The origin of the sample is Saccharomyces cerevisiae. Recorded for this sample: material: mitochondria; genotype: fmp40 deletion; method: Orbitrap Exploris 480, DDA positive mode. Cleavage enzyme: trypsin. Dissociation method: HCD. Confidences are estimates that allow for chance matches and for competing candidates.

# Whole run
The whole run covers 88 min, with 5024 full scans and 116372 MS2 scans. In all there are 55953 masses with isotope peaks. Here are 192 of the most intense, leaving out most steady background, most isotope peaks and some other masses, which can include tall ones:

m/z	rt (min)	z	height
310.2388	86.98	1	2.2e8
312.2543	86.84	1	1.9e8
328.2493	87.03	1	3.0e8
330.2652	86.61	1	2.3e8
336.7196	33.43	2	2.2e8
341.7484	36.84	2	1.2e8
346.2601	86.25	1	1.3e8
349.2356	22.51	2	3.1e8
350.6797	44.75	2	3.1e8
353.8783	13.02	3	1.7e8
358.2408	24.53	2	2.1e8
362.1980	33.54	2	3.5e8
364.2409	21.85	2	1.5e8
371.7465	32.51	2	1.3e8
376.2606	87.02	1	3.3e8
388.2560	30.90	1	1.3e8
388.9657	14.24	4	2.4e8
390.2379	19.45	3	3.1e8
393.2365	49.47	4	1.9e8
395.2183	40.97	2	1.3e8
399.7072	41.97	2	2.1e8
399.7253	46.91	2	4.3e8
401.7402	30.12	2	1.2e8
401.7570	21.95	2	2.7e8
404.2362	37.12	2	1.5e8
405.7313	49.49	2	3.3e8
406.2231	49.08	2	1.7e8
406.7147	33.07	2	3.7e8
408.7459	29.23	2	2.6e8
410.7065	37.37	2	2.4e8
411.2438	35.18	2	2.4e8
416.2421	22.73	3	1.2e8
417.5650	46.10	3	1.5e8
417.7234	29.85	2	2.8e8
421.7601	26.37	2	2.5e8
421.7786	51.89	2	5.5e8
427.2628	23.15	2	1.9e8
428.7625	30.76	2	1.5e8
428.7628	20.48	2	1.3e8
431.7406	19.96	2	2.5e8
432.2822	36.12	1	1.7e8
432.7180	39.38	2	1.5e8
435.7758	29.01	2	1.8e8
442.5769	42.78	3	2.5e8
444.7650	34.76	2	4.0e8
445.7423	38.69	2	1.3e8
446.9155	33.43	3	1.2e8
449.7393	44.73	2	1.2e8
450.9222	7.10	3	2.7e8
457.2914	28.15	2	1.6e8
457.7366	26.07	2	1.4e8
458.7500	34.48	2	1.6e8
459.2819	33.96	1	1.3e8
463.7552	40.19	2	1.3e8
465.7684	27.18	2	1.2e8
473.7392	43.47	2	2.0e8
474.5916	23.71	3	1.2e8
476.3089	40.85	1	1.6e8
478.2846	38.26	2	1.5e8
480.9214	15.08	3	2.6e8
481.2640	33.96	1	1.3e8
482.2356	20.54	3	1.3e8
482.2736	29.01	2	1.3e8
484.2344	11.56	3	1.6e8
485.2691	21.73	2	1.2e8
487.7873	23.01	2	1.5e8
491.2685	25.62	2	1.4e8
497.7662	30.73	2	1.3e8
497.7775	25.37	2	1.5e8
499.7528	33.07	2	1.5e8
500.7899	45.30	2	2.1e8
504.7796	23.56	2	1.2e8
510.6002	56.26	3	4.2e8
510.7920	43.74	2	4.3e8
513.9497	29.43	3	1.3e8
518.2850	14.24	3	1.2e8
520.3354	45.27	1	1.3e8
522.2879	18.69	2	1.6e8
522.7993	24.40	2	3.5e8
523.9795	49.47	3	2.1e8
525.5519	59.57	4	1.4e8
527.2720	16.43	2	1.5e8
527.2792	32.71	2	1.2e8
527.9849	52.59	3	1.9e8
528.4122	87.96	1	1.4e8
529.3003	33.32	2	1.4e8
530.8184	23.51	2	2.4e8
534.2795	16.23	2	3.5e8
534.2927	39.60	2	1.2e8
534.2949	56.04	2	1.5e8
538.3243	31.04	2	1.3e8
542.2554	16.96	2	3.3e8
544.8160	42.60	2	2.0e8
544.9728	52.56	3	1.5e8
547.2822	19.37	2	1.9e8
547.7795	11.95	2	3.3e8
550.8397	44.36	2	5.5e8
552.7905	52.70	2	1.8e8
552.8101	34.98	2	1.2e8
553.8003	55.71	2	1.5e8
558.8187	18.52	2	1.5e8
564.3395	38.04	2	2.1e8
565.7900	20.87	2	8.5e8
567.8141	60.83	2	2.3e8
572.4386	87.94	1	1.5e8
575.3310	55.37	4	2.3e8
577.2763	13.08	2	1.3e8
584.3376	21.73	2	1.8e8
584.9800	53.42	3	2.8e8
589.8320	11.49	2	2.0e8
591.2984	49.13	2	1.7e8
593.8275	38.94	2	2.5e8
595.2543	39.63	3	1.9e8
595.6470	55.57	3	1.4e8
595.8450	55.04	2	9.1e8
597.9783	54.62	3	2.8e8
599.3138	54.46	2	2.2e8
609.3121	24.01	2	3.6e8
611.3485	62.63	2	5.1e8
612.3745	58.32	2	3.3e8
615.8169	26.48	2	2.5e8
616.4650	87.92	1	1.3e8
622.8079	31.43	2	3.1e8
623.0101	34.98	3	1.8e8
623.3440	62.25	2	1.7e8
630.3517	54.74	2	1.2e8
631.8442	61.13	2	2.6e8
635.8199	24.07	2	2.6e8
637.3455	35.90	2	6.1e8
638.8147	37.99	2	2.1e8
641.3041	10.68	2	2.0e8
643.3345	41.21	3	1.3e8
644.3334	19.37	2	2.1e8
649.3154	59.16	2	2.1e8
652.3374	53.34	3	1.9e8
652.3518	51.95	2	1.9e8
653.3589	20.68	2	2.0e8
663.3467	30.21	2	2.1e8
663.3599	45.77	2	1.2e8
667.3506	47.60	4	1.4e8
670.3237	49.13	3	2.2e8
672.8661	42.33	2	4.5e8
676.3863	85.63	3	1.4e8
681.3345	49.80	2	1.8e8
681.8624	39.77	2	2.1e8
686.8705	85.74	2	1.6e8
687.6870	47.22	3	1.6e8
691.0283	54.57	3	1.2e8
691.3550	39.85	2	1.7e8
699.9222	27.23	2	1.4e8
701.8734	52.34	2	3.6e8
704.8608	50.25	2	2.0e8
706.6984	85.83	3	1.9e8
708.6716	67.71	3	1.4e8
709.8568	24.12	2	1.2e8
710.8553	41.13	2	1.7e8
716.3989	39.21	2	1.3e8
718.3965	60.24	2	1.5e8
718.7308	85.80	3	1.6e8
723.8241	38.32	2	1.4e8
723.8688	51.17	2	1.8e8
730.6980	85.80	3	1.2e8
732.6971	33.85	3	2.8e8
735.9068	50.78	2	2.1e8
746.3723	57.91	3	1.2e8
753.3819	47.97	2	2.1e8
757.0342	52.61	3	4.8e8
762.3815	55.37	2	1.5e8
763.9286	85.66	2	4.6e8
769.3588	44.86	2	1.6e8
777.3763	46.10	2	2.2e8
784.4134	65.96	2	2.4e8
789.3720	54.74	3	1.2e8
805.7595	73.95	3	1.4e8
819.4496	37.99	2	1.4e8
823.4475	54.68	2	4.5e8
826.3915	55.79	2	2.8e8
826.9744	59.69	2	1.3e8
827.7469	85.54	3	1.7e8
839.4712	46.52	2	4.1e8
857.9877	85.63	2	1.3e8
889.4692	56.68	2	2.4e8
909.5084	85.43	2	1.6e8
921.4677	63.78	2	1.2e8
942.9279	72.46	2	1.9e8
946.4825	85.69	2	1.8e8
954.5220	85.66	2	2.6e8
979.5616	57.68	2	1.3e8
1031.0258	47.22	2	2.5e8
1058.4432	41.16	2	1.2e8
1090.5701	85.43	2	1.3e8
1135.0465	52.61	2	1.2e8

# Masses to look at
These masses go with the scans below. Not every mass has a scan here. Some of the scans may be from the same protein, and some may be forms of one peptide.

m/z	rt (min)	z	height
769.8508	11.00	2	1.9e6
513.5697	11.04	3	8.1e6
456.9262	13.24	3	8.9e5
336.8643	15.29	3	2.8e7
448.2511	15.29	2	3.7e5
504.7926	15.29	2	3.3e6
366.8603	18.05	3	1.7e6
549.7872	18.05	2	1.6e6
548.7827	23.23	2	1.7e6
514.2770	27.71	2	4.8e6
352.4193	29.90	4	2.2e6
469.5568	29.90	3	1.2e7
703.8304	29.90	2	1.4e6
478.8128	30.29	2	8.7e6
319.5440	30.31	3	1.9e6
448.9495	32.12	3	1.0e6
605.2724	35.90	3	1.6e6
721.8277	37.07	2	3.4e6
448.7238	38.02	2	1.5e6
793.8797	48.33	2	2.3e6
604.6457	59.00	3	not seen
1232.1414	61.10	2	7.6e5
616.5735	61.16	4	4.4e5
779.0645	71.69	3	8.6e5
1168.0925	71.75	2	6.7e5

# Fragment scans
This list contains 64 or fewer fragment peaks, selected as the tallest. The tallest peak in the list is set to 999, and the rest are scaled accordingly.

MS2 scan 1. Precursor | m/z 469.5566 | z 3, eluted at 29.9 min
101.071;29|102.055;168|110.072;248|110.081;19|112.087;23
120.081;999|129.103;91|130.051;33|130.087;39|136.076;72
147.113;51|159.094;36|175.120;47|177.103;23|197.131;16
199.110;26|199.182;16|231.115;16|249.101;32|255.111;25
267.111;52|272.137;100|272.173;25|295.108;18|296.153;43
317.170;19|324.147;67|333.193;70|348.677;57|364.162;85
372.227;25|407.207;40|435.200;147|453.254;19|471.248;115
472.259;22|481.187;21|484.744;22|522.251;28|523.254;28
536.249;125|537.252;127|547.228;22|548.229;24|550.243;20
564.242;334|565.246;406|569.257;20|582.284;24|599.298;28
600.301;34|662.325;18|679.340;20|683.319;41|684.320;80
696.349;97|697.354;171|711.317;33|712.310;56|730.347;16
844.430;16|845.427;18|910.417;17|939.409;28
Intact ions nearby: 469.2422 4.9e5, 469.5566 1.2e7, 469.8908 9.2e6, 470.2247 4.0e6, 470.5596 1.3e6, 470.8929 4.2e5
What each peak is:
120.081 immonium F
564.242 b4
110.072 immonium H
102.055 immonium E
435.200 b3
536.249 a4
272.137 b2
696.349 y5
129.103 y1-18
364.162 int(PEH)
136.076 immonium Y
333.193 y2
324.147 int(HW)
348.677 y5(2+)
267.111 int(EH)
147.113 y1
296.153 int(HW-28)
683.319 a5
407.207 a3
130.087 y1-17
159.094 immonium W
711.317 b5
249.101 int(EH-18)
599.298 y4
255.111 b2-17
112.087 immonium R-17
550.243 int(PEHW)
Top candidate: RDYEFPEHWK - 0.99

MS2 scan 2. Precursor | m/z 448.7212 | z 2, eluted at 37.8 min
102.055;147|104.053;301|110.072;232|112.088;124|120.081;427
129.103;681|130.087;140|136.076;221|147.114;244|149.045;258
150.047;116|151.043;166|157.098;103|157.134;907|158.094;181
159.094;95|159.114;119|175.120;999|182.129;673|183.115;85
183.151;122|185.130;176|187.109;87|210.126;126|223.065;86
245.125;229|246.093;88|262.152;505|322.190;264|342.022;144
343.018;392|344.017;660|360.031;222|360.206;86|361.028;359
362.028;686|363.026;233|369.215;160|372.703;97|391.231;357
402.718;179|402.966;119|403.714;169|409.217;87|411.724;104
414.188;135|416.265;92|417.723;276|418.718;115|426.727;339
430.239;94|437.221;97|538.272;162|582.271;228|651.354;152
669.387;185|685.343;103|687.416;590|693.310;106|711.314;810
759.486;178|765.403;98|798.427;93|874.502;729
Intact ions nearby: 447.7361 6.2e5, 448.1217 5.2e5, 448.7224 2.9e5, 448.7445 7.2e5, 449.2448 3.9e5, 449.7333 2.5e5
What each peak is:
175.120 y1
120.081 immonium F
104.053 immonium M
158.094 y1-17
538.272 y4
651.354 y5
112.088 immonium R-17
765.403 y6
437.221 y3
246.093 b2
Top candidate: MNLTFDR - 0.99

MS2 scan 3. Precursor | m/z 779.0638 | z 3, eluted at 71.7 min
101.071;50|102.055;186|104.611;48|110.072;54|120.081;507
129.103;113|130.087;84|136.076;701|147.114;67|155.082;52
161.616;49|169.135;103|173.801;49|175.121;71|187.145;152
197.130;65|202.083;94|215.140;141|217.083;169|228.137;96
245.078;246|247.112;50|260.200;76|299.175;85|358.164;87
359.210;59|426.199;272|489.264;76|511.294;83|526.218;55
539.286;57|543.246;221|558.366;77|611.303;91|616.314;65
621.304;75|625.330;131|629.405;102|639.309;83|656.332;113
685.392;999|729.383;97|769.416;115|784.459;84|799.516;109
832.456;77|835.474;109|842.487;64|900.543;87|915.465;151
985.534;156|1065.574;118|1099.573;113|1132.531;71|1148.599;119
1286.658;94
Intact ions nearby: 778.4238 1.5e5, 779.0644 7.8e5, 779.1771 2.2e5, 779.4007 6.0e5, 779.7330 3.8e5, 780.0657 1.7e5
What each peak is:
685.392 y6
136.076 immonium Y
426.199 int(PVND)
245.078 b2
543.246 b5
102.055 immonium E
217.083 a2
985.534 y9
187.145 int(LT-28)
215.140 int(LT)
1148.599 y10
769.416 b7
129.103 y1-18
656.332 b6
169.135 int(VP-28)
228.137 int(LN)
202.083 int(SN)
358.164 b3
299.175 int(LNA)
784.459 y7
130.087 y1-17
639.309 b6-17
489.264 y4
260.200 y2
147.114 y1
197.130 int(VP)
539.286 int(PVNDI)
526.218 b5-17
Top candidate: DELNALLTTSEYSNVPVNDIK - 0.99

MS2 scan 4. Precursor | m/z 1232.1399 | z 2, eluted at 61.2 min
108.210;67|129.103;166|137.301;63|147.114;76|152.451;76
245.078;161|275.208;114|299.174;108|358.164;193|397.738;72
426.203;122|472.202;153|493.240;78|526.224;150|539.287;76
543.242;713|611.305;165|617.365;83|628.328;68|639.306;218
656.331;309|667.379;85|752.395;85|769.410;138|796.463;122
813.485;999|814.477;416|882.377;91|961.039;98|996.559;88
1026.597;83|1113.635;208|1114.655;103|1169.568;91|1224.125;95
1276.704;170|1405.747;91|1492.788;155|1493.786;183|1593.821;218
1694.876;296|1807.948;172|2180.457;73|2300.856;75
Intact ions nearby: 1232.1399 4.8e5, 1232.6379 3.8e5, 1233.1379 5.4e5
Against scan 3, the neutral mass is about 128.10 Da heavier. The peaks in common include scan 3's b2, b3, b5, b6, b7 and y1. Shifted by that mass: that scan's y4 to 617.365 (y5 here), y6 to 813.485 (y7 here), y9 to 1113.635 (y10 here), y10 to 1276.704 (y11 here).
What each peak is:
813.485 y7
543.242 b5
656.331 b6
1694.876 y15
1593.821 y14
639.306 b6-17
1113.635 y10
358.164 b3
1493.786 y13 isotope
1807.948 y16
1276.704 y11
129.103 y1-18
245.078 b2
1492.788 y13
472.202 b4
526.224 b5-17
769.410 b7
426.203 int(PVND)
796.463 y7-17
275.208 y2
299.174 int(LNA)
961.039 y17(2+)
1169.568 b11-18
1405.747 y12
667.379 int(PVNDIK)
752.395 b7-17
617.365 y5
1026.597 y9
147.114 y1
539.287 int(PVNDI)
Top candidate: DELNALLTTSEYSNVPVNDIKK - 0.99

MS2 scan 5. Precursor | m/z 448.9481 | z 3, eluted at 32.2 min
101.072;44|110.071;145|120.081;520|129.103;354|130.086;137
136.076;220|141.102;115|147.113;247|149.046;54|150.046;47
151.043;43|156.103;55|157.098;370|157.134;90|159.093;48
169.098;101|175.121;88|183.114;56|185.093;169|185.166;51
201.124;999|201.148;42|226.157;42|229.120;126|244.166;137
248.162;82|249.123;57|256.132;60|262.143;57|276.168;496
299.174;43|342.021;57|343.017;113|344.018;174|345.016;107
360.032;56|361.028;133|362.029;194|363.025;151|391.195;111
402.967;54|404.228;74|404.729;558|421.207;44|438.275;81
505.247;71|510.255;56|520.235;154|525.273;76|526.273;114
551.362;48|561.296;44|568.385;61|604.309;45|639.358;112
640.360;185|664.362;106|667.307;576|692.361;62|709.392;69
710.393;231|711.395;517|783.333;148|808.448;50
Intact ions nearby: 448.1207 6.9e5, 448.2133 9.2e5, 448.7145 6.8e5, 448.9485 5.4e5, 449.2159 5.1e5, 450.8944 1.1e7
What each peak is:
129.103 y1-18
147.113 y1
136.076 immonium Y
130.086 y1-17
244.166 y2
664.362 y5
438.275 b4-17
568.385 b5
551.362 b5-17
226.157 y2-18
Top candidate: KLVNLLEKYPK - 0.90

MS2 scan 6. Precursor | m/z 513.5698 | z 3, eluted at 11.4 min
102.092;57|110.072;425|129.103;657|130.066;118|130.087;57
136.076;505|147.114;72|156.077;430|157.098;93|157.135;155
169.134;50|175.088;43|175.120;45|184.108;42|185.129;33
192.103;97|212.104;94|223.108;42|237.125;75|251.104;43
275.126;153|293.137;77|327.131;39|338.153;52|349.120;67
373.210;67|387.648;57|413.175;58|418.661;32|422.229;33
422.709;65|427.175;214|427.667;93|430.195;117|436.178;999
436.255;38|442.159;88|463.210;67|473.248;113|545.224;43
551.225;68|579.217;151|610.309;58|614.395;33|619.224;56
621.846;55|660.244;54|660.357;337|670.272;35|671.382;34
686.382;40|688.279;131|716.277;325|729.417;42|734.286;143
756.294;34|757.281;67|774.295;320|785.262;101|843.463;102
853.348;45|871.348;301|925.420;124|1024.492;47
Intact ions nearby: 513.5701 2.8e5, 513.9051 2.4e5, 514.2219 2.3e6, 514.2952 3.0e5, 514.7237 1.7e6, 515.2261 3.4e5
What each peak is:
136.076 immonium Y
110.072 immonium H
925.420 y8
473.248 y4
237.125 y4(2+)
463.210 y8(2+)
610.309 y5
1024.492 y9
175.120 y1
Top candidate: YTSYVGEEHPNSR - 0.90

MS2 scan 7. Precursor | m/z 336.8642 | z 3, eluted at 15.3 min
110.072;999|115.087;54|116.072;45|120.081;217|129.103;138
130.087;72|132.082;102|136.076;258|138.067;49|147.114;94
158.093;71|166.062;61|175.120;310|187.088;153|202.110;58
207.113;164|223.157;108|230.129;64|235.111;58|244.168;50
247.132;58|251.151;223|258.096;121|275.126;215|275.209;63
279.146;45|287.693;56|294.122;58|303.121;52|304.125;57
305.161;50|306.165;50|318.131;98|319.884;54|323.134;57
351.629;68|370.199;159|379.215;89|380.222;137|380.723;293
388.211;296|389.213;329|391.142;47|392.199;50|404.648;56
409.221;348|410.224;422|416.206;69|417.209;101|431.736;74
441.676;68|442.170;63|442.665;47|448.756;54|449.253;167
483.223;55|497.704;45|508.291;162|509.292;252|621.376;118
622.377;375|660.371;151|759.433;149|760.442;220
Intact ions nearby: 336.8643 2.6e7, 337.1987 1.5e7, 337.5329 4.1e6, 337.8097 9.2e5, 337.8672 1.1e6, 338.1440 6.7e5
What each peak is:
110.072 immonium H
409.221 y3
175.120 y1
388.211 b3
251.151 b2
120.081 immonium F
508.291 y4
370.199 b3-18
621.376 y5
223.157 a2
158.093 y1-17
305.161 y2-17
392.199 y3-17
Top candidate: IHHLVSFR - 0.99

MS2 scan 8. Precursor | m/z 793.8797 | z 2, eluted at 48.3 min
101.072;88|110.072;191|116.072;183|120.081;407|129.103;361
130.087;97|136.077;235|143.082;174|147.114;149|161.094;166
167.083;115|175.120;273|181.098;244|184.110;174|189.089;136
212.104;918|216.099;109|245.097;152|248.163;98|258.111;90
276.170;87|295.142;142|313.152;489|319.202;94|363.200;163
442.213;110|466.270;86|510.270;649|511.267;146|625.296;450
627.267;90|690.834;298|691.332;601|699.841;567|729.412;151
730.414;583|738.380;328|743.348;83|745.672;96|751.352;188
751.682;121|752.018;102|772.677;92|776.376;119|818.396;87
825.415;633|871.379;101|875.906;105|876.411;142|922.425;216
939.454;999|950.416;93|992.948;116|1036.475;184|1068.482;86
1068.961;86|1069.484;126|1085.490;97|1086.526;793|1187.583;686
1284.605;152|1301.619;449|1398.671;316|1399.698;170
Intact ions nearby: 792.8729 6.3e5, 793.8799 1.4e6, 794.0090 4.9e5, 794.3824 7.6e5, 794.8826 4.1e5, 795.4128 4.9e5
What each peak is:
939.454 y8
212.104 int(PN)
1086.526 y9
1187.583 y10
510.270 y4
825.415 y7
691.332 y12-17(2+)
699.841 y12(2+)
313.152 int(TPN)
625.296 y5
1301.619 y11
120.081 immonium F
738.380 y6
1398.671 y12
690.834 y12-18(2+)
175.120 y1
922.425 y8-17
184.110 int(PN-28)
161.094 a2
363.200 y3
1284.605 y11-17
295.142 int(TPN-18)
189.089 b2
216.099 int(NT)
276.170 y2
Top candidate: STPNTFNSLDFSTR - 0.99

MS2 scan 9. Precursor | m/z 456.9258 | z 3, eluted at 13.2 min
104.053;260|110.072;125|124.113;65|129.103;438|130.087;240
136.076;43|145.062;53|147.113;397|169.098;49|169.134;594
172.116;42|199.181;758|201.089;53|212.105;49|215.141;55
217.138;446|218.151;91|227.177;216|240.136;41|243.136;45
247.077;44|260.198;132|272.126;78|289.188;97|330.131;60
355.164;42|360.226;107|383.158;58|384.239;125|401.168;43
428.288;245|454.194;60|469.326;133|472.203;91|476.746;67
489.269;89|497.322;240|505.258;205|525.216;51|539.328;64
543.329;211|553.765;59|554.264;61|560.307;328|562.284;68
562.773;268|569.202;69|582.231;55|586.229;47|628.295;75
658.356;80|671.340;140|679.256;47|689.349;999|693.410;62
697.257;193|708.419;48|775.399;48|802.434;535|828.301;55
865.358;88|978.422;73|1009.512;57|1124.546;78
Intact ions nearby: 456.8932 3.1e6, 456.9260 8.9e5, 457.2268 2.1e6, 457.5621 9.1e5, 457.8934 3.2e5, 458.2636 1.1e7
What each peak is:
129.103 y1-18
147.113 y1
130.087 y1-17
497.322 b5
469.326 a5
384.239 b4
562.284 y5
708.419 b7
775.399 y7
Top candidate: RVAGLPNVDDKGK - 0.90

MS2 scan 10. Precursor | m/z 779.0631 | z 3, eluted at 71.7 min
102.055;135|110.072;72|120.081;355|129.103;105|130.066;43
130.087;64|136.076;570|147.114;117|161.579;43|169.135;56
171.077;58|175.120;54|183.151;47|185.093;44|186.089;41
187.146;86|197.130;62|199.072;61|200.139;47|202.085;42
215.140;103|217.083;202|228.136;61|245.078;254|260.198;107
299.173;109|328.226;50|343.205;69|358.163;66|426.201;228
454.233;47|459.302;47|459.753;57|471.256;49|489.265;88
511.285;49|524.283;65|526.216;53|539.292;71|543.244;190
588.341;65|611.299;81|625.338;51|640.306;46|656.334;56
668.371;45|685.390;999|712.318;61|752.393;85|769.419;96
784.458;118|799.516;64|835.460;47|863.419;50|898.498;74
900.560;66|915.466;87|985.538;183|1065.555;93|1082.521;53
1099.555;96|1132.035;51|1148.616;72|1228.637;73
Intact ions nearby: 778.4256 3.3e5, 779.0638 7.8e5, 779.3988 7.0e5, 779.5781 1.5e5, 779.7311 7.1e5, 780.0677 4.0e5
Same precursor as scan 3 and at about the same time. The peaks in common include that scan's b7, y1, y2, y4, y6, y7, y9 and y10.
What each peak is:
685.390 y6
136.076 immonium Y
245.078 b2
426.201 int(PVND)
217.083 a2
543.244 b5
985.538 y9
102.055 immonium E
784.458 y7
147.114 y1
299.173 int(LNA)
260.198 y2
129.103 y1-18
215.140 int(LT)
769.419 b7
489.265 y4
187.146 int(LT-28)
752.393 b7-17
898.498 y8
1148.616 y10
343.205 y6(2+)
358.163 b3
588.341 y5
130.087 y1-17
197.130 int(VP)
228.136 int(LN)
169.135 int(VP-28)
656.334 b6
526.216 b5-17
328.226 int(LLT)
471.256 y4-18
200.139 int(LN-28)
668.371 y6-17
202.085 int(SN)
186.089 int(NA)
Top candidate: DELNALLTTSEYSNVPVNDIK - 0.99

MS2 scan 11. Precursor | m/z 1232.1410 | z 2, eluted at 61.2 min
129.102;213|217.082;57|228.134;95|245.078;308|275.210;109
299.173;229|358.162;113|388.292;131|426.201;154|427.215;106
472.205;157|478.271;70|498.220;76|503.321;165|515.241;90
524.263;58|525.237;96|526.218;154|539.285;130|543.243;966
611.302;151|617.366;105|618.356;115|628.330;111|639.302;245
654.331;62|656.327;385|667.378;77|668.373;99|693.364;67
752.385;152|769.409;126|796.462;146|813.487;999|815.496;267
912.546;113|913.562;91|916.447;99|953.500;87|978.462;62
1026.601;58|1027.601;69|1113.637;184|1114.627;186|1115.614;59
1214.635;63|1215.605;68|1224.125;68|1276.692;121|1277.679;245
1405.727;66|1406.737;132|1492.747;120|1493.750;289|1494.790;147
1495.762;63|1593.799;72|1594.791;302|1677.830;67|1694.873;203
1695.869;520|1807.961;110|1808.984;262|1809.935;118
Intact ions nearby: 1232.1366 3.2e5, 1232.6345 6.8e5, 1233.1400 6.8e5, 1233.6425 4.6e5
Same precursor as scan 4 and at about the same time. Shared peaks include that scan's y7, y9, y10, y11, y12, y14, y15 and y16.
What each peak is:
813.487 y7
543.243 b5
656.327 b6
245.078 b2
639.302 b6-17
299.173 int(LNA)
129.102 y1-18
1694.873 y15
1113.637 y10
503.321 y4
472.205 b4
526.218 b5-17
426.201 int(PVND)
752.385 b7-17
796.462 y7-17
388.292 y3
539.285 int(PVNDI)
769.409 b7
1276.692 y11
1492.747 y13
912.546 y8
358.162 b3
628.330 a6
1807.961 y16
275.210 y2
617.366 y5
525.237 b5-18
228.134 int(LN)
953.500 b9-18
667.378 int(PVNDIK)
1593.799 y14
1027.601 y9 isotope
1677.830 y15-17
1405.727 y12
1026.601 y9
217.082 a2
Top candidate: DELNALLTTSEYSNVPVNDIKK - 0.99

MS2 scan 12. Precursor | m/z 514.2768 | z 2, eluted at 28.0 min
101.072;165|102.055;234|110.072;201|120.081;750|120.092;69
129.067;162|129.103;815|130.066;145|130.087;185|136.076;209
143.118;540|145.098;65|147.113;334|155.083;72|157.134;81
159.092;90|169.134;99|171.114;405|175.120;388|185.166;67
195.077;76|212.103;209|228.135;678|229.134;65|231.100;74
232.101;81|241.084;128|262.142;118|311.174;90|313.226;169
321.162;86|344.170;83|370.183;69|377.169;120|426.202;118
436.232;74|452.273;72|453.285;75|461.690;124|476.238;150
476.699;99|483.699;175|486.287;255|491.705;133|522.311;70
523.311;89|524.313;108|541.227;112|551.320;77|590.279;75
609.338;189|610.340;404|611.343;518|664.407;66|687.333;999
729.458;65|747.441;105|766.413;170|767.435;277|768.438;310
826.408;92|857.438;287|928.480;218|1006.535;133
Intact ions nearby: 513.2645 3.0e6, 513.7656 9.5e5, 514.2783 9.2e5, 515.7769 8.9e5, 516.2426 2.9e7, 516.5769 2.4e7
What each peak is:
687.333 y6
129.103 y1-18
228.135 b3
143.118 a2
171.114 b2
147.113 y1
857.438 y8
928.480 y9
130.087 y1-17
766.413 b8
476.238 y4
377.169 y3
426.202 int(PNVD)
262.142 y2
541.227 int(PNVDD)
311.174 int(PNV)
344.170 y6(2+)
590.279 y5
Top candidate: VAGLPNVDDK - 0.99

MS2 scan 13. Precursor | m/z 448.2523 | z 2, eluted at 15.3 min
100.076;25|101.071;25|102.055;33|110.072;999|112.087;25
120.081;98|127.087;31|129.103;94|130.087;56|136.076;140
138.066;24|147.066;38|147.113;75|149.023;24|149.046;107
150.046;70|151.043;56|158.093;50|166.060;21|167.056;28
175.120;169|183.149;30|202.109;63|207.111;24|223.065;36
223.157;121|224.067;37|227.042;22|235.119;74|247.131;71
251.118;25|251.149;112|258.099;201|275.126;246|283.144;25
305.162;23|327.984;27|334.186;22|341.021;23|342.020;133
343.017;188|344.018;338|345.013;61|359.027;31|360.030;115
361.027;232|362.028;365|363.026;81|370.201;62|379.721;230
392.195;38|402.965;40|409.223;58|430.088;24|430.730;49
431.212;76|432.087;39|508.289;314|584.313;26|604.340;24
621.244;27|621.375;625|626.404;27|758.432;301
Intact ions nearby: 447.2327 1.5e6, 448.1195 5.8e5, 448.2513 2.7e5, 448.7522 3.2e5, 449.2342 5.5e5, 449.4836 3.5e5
Compared with scan 7, the neutral mass is about 113.08 Da lighter. The two peak together, so the shorter may have broken off the longer in the ion source. The peaks in common include scan 7's y1, y3, y4 and y5. Moved by the same mass: scan 7's b3 to 275.126 (b2 here).
What each peak is:
110.072 immonium H
621.375 y5
508.289 y4
758.432 y6
275.126 b2
379.721 y6(2+)
175.120 y1
223.157 int(HL-28)
251.149 int(HL)
120.081 immonium F
247.131 a2
370.201 b3-18
409.223 y3
158.093 y1-17
392.195 y3-17
112.087 immonium R-17
305.162 y2-17
Top candidate: HHLVSFR - 0.99

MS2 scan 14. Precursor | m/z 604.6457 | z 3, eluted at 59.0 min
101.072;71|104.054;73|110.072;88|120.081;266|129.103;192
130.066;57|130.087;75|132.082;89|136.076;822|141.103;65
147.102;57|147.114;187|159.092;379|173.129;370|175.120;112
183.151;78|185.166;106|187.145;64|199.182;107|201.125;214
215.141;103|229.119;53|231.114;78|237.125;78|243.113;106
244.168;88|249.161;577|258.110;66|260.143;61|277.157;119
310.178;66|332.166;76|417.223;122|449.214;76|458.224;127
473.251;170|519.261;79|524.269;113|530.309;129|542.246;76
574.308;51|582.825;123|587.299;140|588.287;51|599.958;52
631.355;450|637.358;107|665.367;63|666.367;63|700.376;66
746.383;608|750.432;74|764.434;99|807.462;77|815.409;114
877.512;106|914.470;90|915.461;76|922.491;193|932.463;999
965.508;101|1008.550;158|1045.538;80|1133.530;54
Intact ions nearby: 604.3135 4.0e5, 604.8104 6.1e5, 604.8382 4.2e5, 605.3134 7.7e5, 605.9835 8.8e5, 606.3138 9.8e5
What each peak is:
473.251 y4
587.299 y5
815.409 y7
175.120 y1
215.141 a2
914.470 y8
237.125 y4(2+)
700.376 y6
Top candidate: LEPISDELVDINPNSR via the M+1 peak - 0.80

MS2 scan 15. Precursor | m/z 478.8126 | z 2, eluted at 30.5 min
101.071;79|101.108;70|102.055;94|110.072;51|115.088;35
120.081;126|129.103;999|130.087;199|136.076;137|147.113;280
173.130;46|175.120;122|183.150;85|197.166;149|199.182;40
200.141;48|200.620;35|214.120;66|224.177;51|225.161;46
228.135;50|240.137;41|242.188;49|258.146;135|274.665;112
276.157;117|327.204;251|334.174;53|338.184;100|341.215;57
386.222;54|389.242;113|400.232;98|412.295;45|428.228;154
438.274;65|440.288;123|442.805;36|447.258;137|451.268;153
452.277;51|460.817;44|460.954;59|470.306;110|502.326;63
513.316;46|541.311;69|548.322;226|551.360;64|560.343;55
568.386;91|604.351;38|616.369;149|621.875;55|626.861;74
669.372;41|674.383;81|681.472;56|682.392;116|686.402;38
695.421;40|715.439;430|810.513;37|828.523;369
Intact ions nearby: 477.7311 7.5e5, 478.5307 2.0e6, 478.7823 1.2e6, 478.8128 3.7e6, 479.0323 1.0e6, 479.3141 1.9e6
Relative to scan 5, this peptide measures about 388.21 Da lighter. The peaks in common include scan 5's b5 and y1. Moved by the same mass: scan 5's y5 to 276.157 (y2 here).
What each peak is:
129.103 y1-18
715.439 y6
828.523 y7
147.113 y1
327.204 int(LVN)
130.087 y1-17
616.369 y5
258.146 y2-18
440.288 int(LVNL)
276.157 y2
389.242 y3
102.055 immonium E
568.386 b5
101.108 a1
438.274 b4-17
551.360 b5-17
502.326 y4
681.472 b6
224.177 b2-18
242.188 b2
225.161 b2-17
810.513 b7
Top candidate: KLVNLLEK - 0.99
Looks chimeric with: DRGVLQEIRPAKPLYR (4+), giving y1 175.120, y2 338.184, b4 428.228, y3 451.268, b5 541.311, y4 548.322, b6 669.372

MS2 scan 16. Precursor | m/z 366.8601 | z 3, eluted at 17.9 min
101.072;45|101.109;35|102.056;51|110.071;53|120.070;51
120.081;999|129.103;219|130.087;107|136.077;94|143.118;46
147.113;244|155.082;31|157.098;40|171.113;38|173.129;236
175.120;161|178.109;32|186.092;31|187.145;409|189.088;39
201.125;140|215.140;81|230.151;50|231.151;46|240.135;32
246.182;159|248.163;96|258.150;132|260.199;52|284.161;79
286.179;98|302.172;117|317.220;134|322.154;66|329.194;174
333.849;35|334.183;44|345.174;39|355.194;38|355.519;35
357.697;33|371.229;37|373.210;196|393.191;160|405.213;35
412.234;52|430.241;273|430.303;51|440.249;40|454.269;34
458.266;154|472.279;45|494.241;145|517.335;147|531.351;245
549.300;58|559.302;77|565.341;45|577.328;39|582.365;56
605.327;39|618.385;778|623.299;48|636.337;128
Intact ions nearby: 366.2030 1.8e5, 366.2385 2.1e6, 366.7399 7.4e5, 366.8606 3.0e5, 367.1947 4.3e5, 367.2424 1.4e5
What each peak is:
120.081 immonium F
430.241 y4-64
329.194 y3-64
175.120 y1
393.191 y3
458.266 b4
494.241 y4
258.150 b2
322.154 y2
102.056 immonium E
230.151 a2
623.299 y5-18
440.249 b4-18
605.327 b5
345.174 b3
101.109 a1
240.135 b2-18
Top candidate: KESLFTAM[Oxidation]R - 0.99

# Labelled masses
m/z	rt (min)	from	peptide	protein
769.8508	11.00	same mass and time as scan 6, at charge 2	YTSYVGEEHPNSR	RSM24
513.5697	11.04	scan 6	YTSYVGEEHPNSR	RSM24
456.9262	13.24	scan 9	RVAGLPNVDDKGK	CBP6
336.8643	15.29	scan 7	IHHLVSFR	CBP6
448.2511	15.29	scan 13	HHLVSFR	CBP6
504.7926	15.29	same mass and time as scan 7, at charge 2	IHHLVSFR	CBP6
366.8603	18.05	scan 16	KESLFTAM[Oxidation]R	CBP6
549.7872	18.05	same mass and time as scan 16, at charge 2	KESLFTAM[Oxidation]R	CBP6
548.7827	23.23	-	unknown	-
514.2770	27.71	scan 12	VAGLPNVDDK	CBP6
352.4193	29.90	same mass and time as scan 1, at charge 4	RDYEFPEHWK	RSM24
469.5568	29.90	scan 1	RDYEFPEHWK	RSM24
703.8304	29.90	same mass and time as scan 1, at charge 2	RDYEFPEHWK	RSM24
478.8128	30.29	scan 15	KLVNLLEK	CBP6
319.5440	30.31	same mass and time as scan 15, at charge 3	KLVNLLEK	CBP6
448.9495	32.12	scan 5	KLVNLLEKYPK	CBP6
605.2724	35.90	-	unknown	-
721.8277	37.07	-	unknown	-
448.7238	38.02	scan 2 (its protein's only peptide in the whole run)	MNLTFDR	ARO9 (rests on one peptide)
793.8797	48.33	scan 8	STPNTFNSLDFSTR	MDM10
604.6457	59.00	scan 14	LEPISDELVDINPNSR via the M+1 peak (uncertain)	MDM10, if the peptide is right
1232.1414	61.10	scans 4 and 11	DELNALLTTSEYSNVPVNDIKK	RSM24
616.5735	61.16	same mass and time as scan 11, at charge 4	DELNALLTTSEYSNVPVNDIKK	RSM24
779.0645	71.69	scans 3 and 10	DELNALLTTSEYSNVPVNDIK	RSM24
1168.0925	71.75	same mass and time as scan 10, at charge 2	DELNALLTTSEYSNVPVNDIK	RSM24

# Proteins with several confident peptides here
- Scans 1, 3, 4, 6, 10 and 11: 4 peptides of Small ribosomal subunit protein mS35 (RSM24, Q03976). These scans cover residues 85-106, 186-198 and 290-299 of its 319 residues.
- Scans 5, 7, 9, 12, 13, 15 and 16: 7 peptides of Cytochrome B pre-mRNA-processing protein 6 (CBP6, P07253). These scans cover residues 13-23, 26-33, 42-54 and 148-156 of its 162 residues.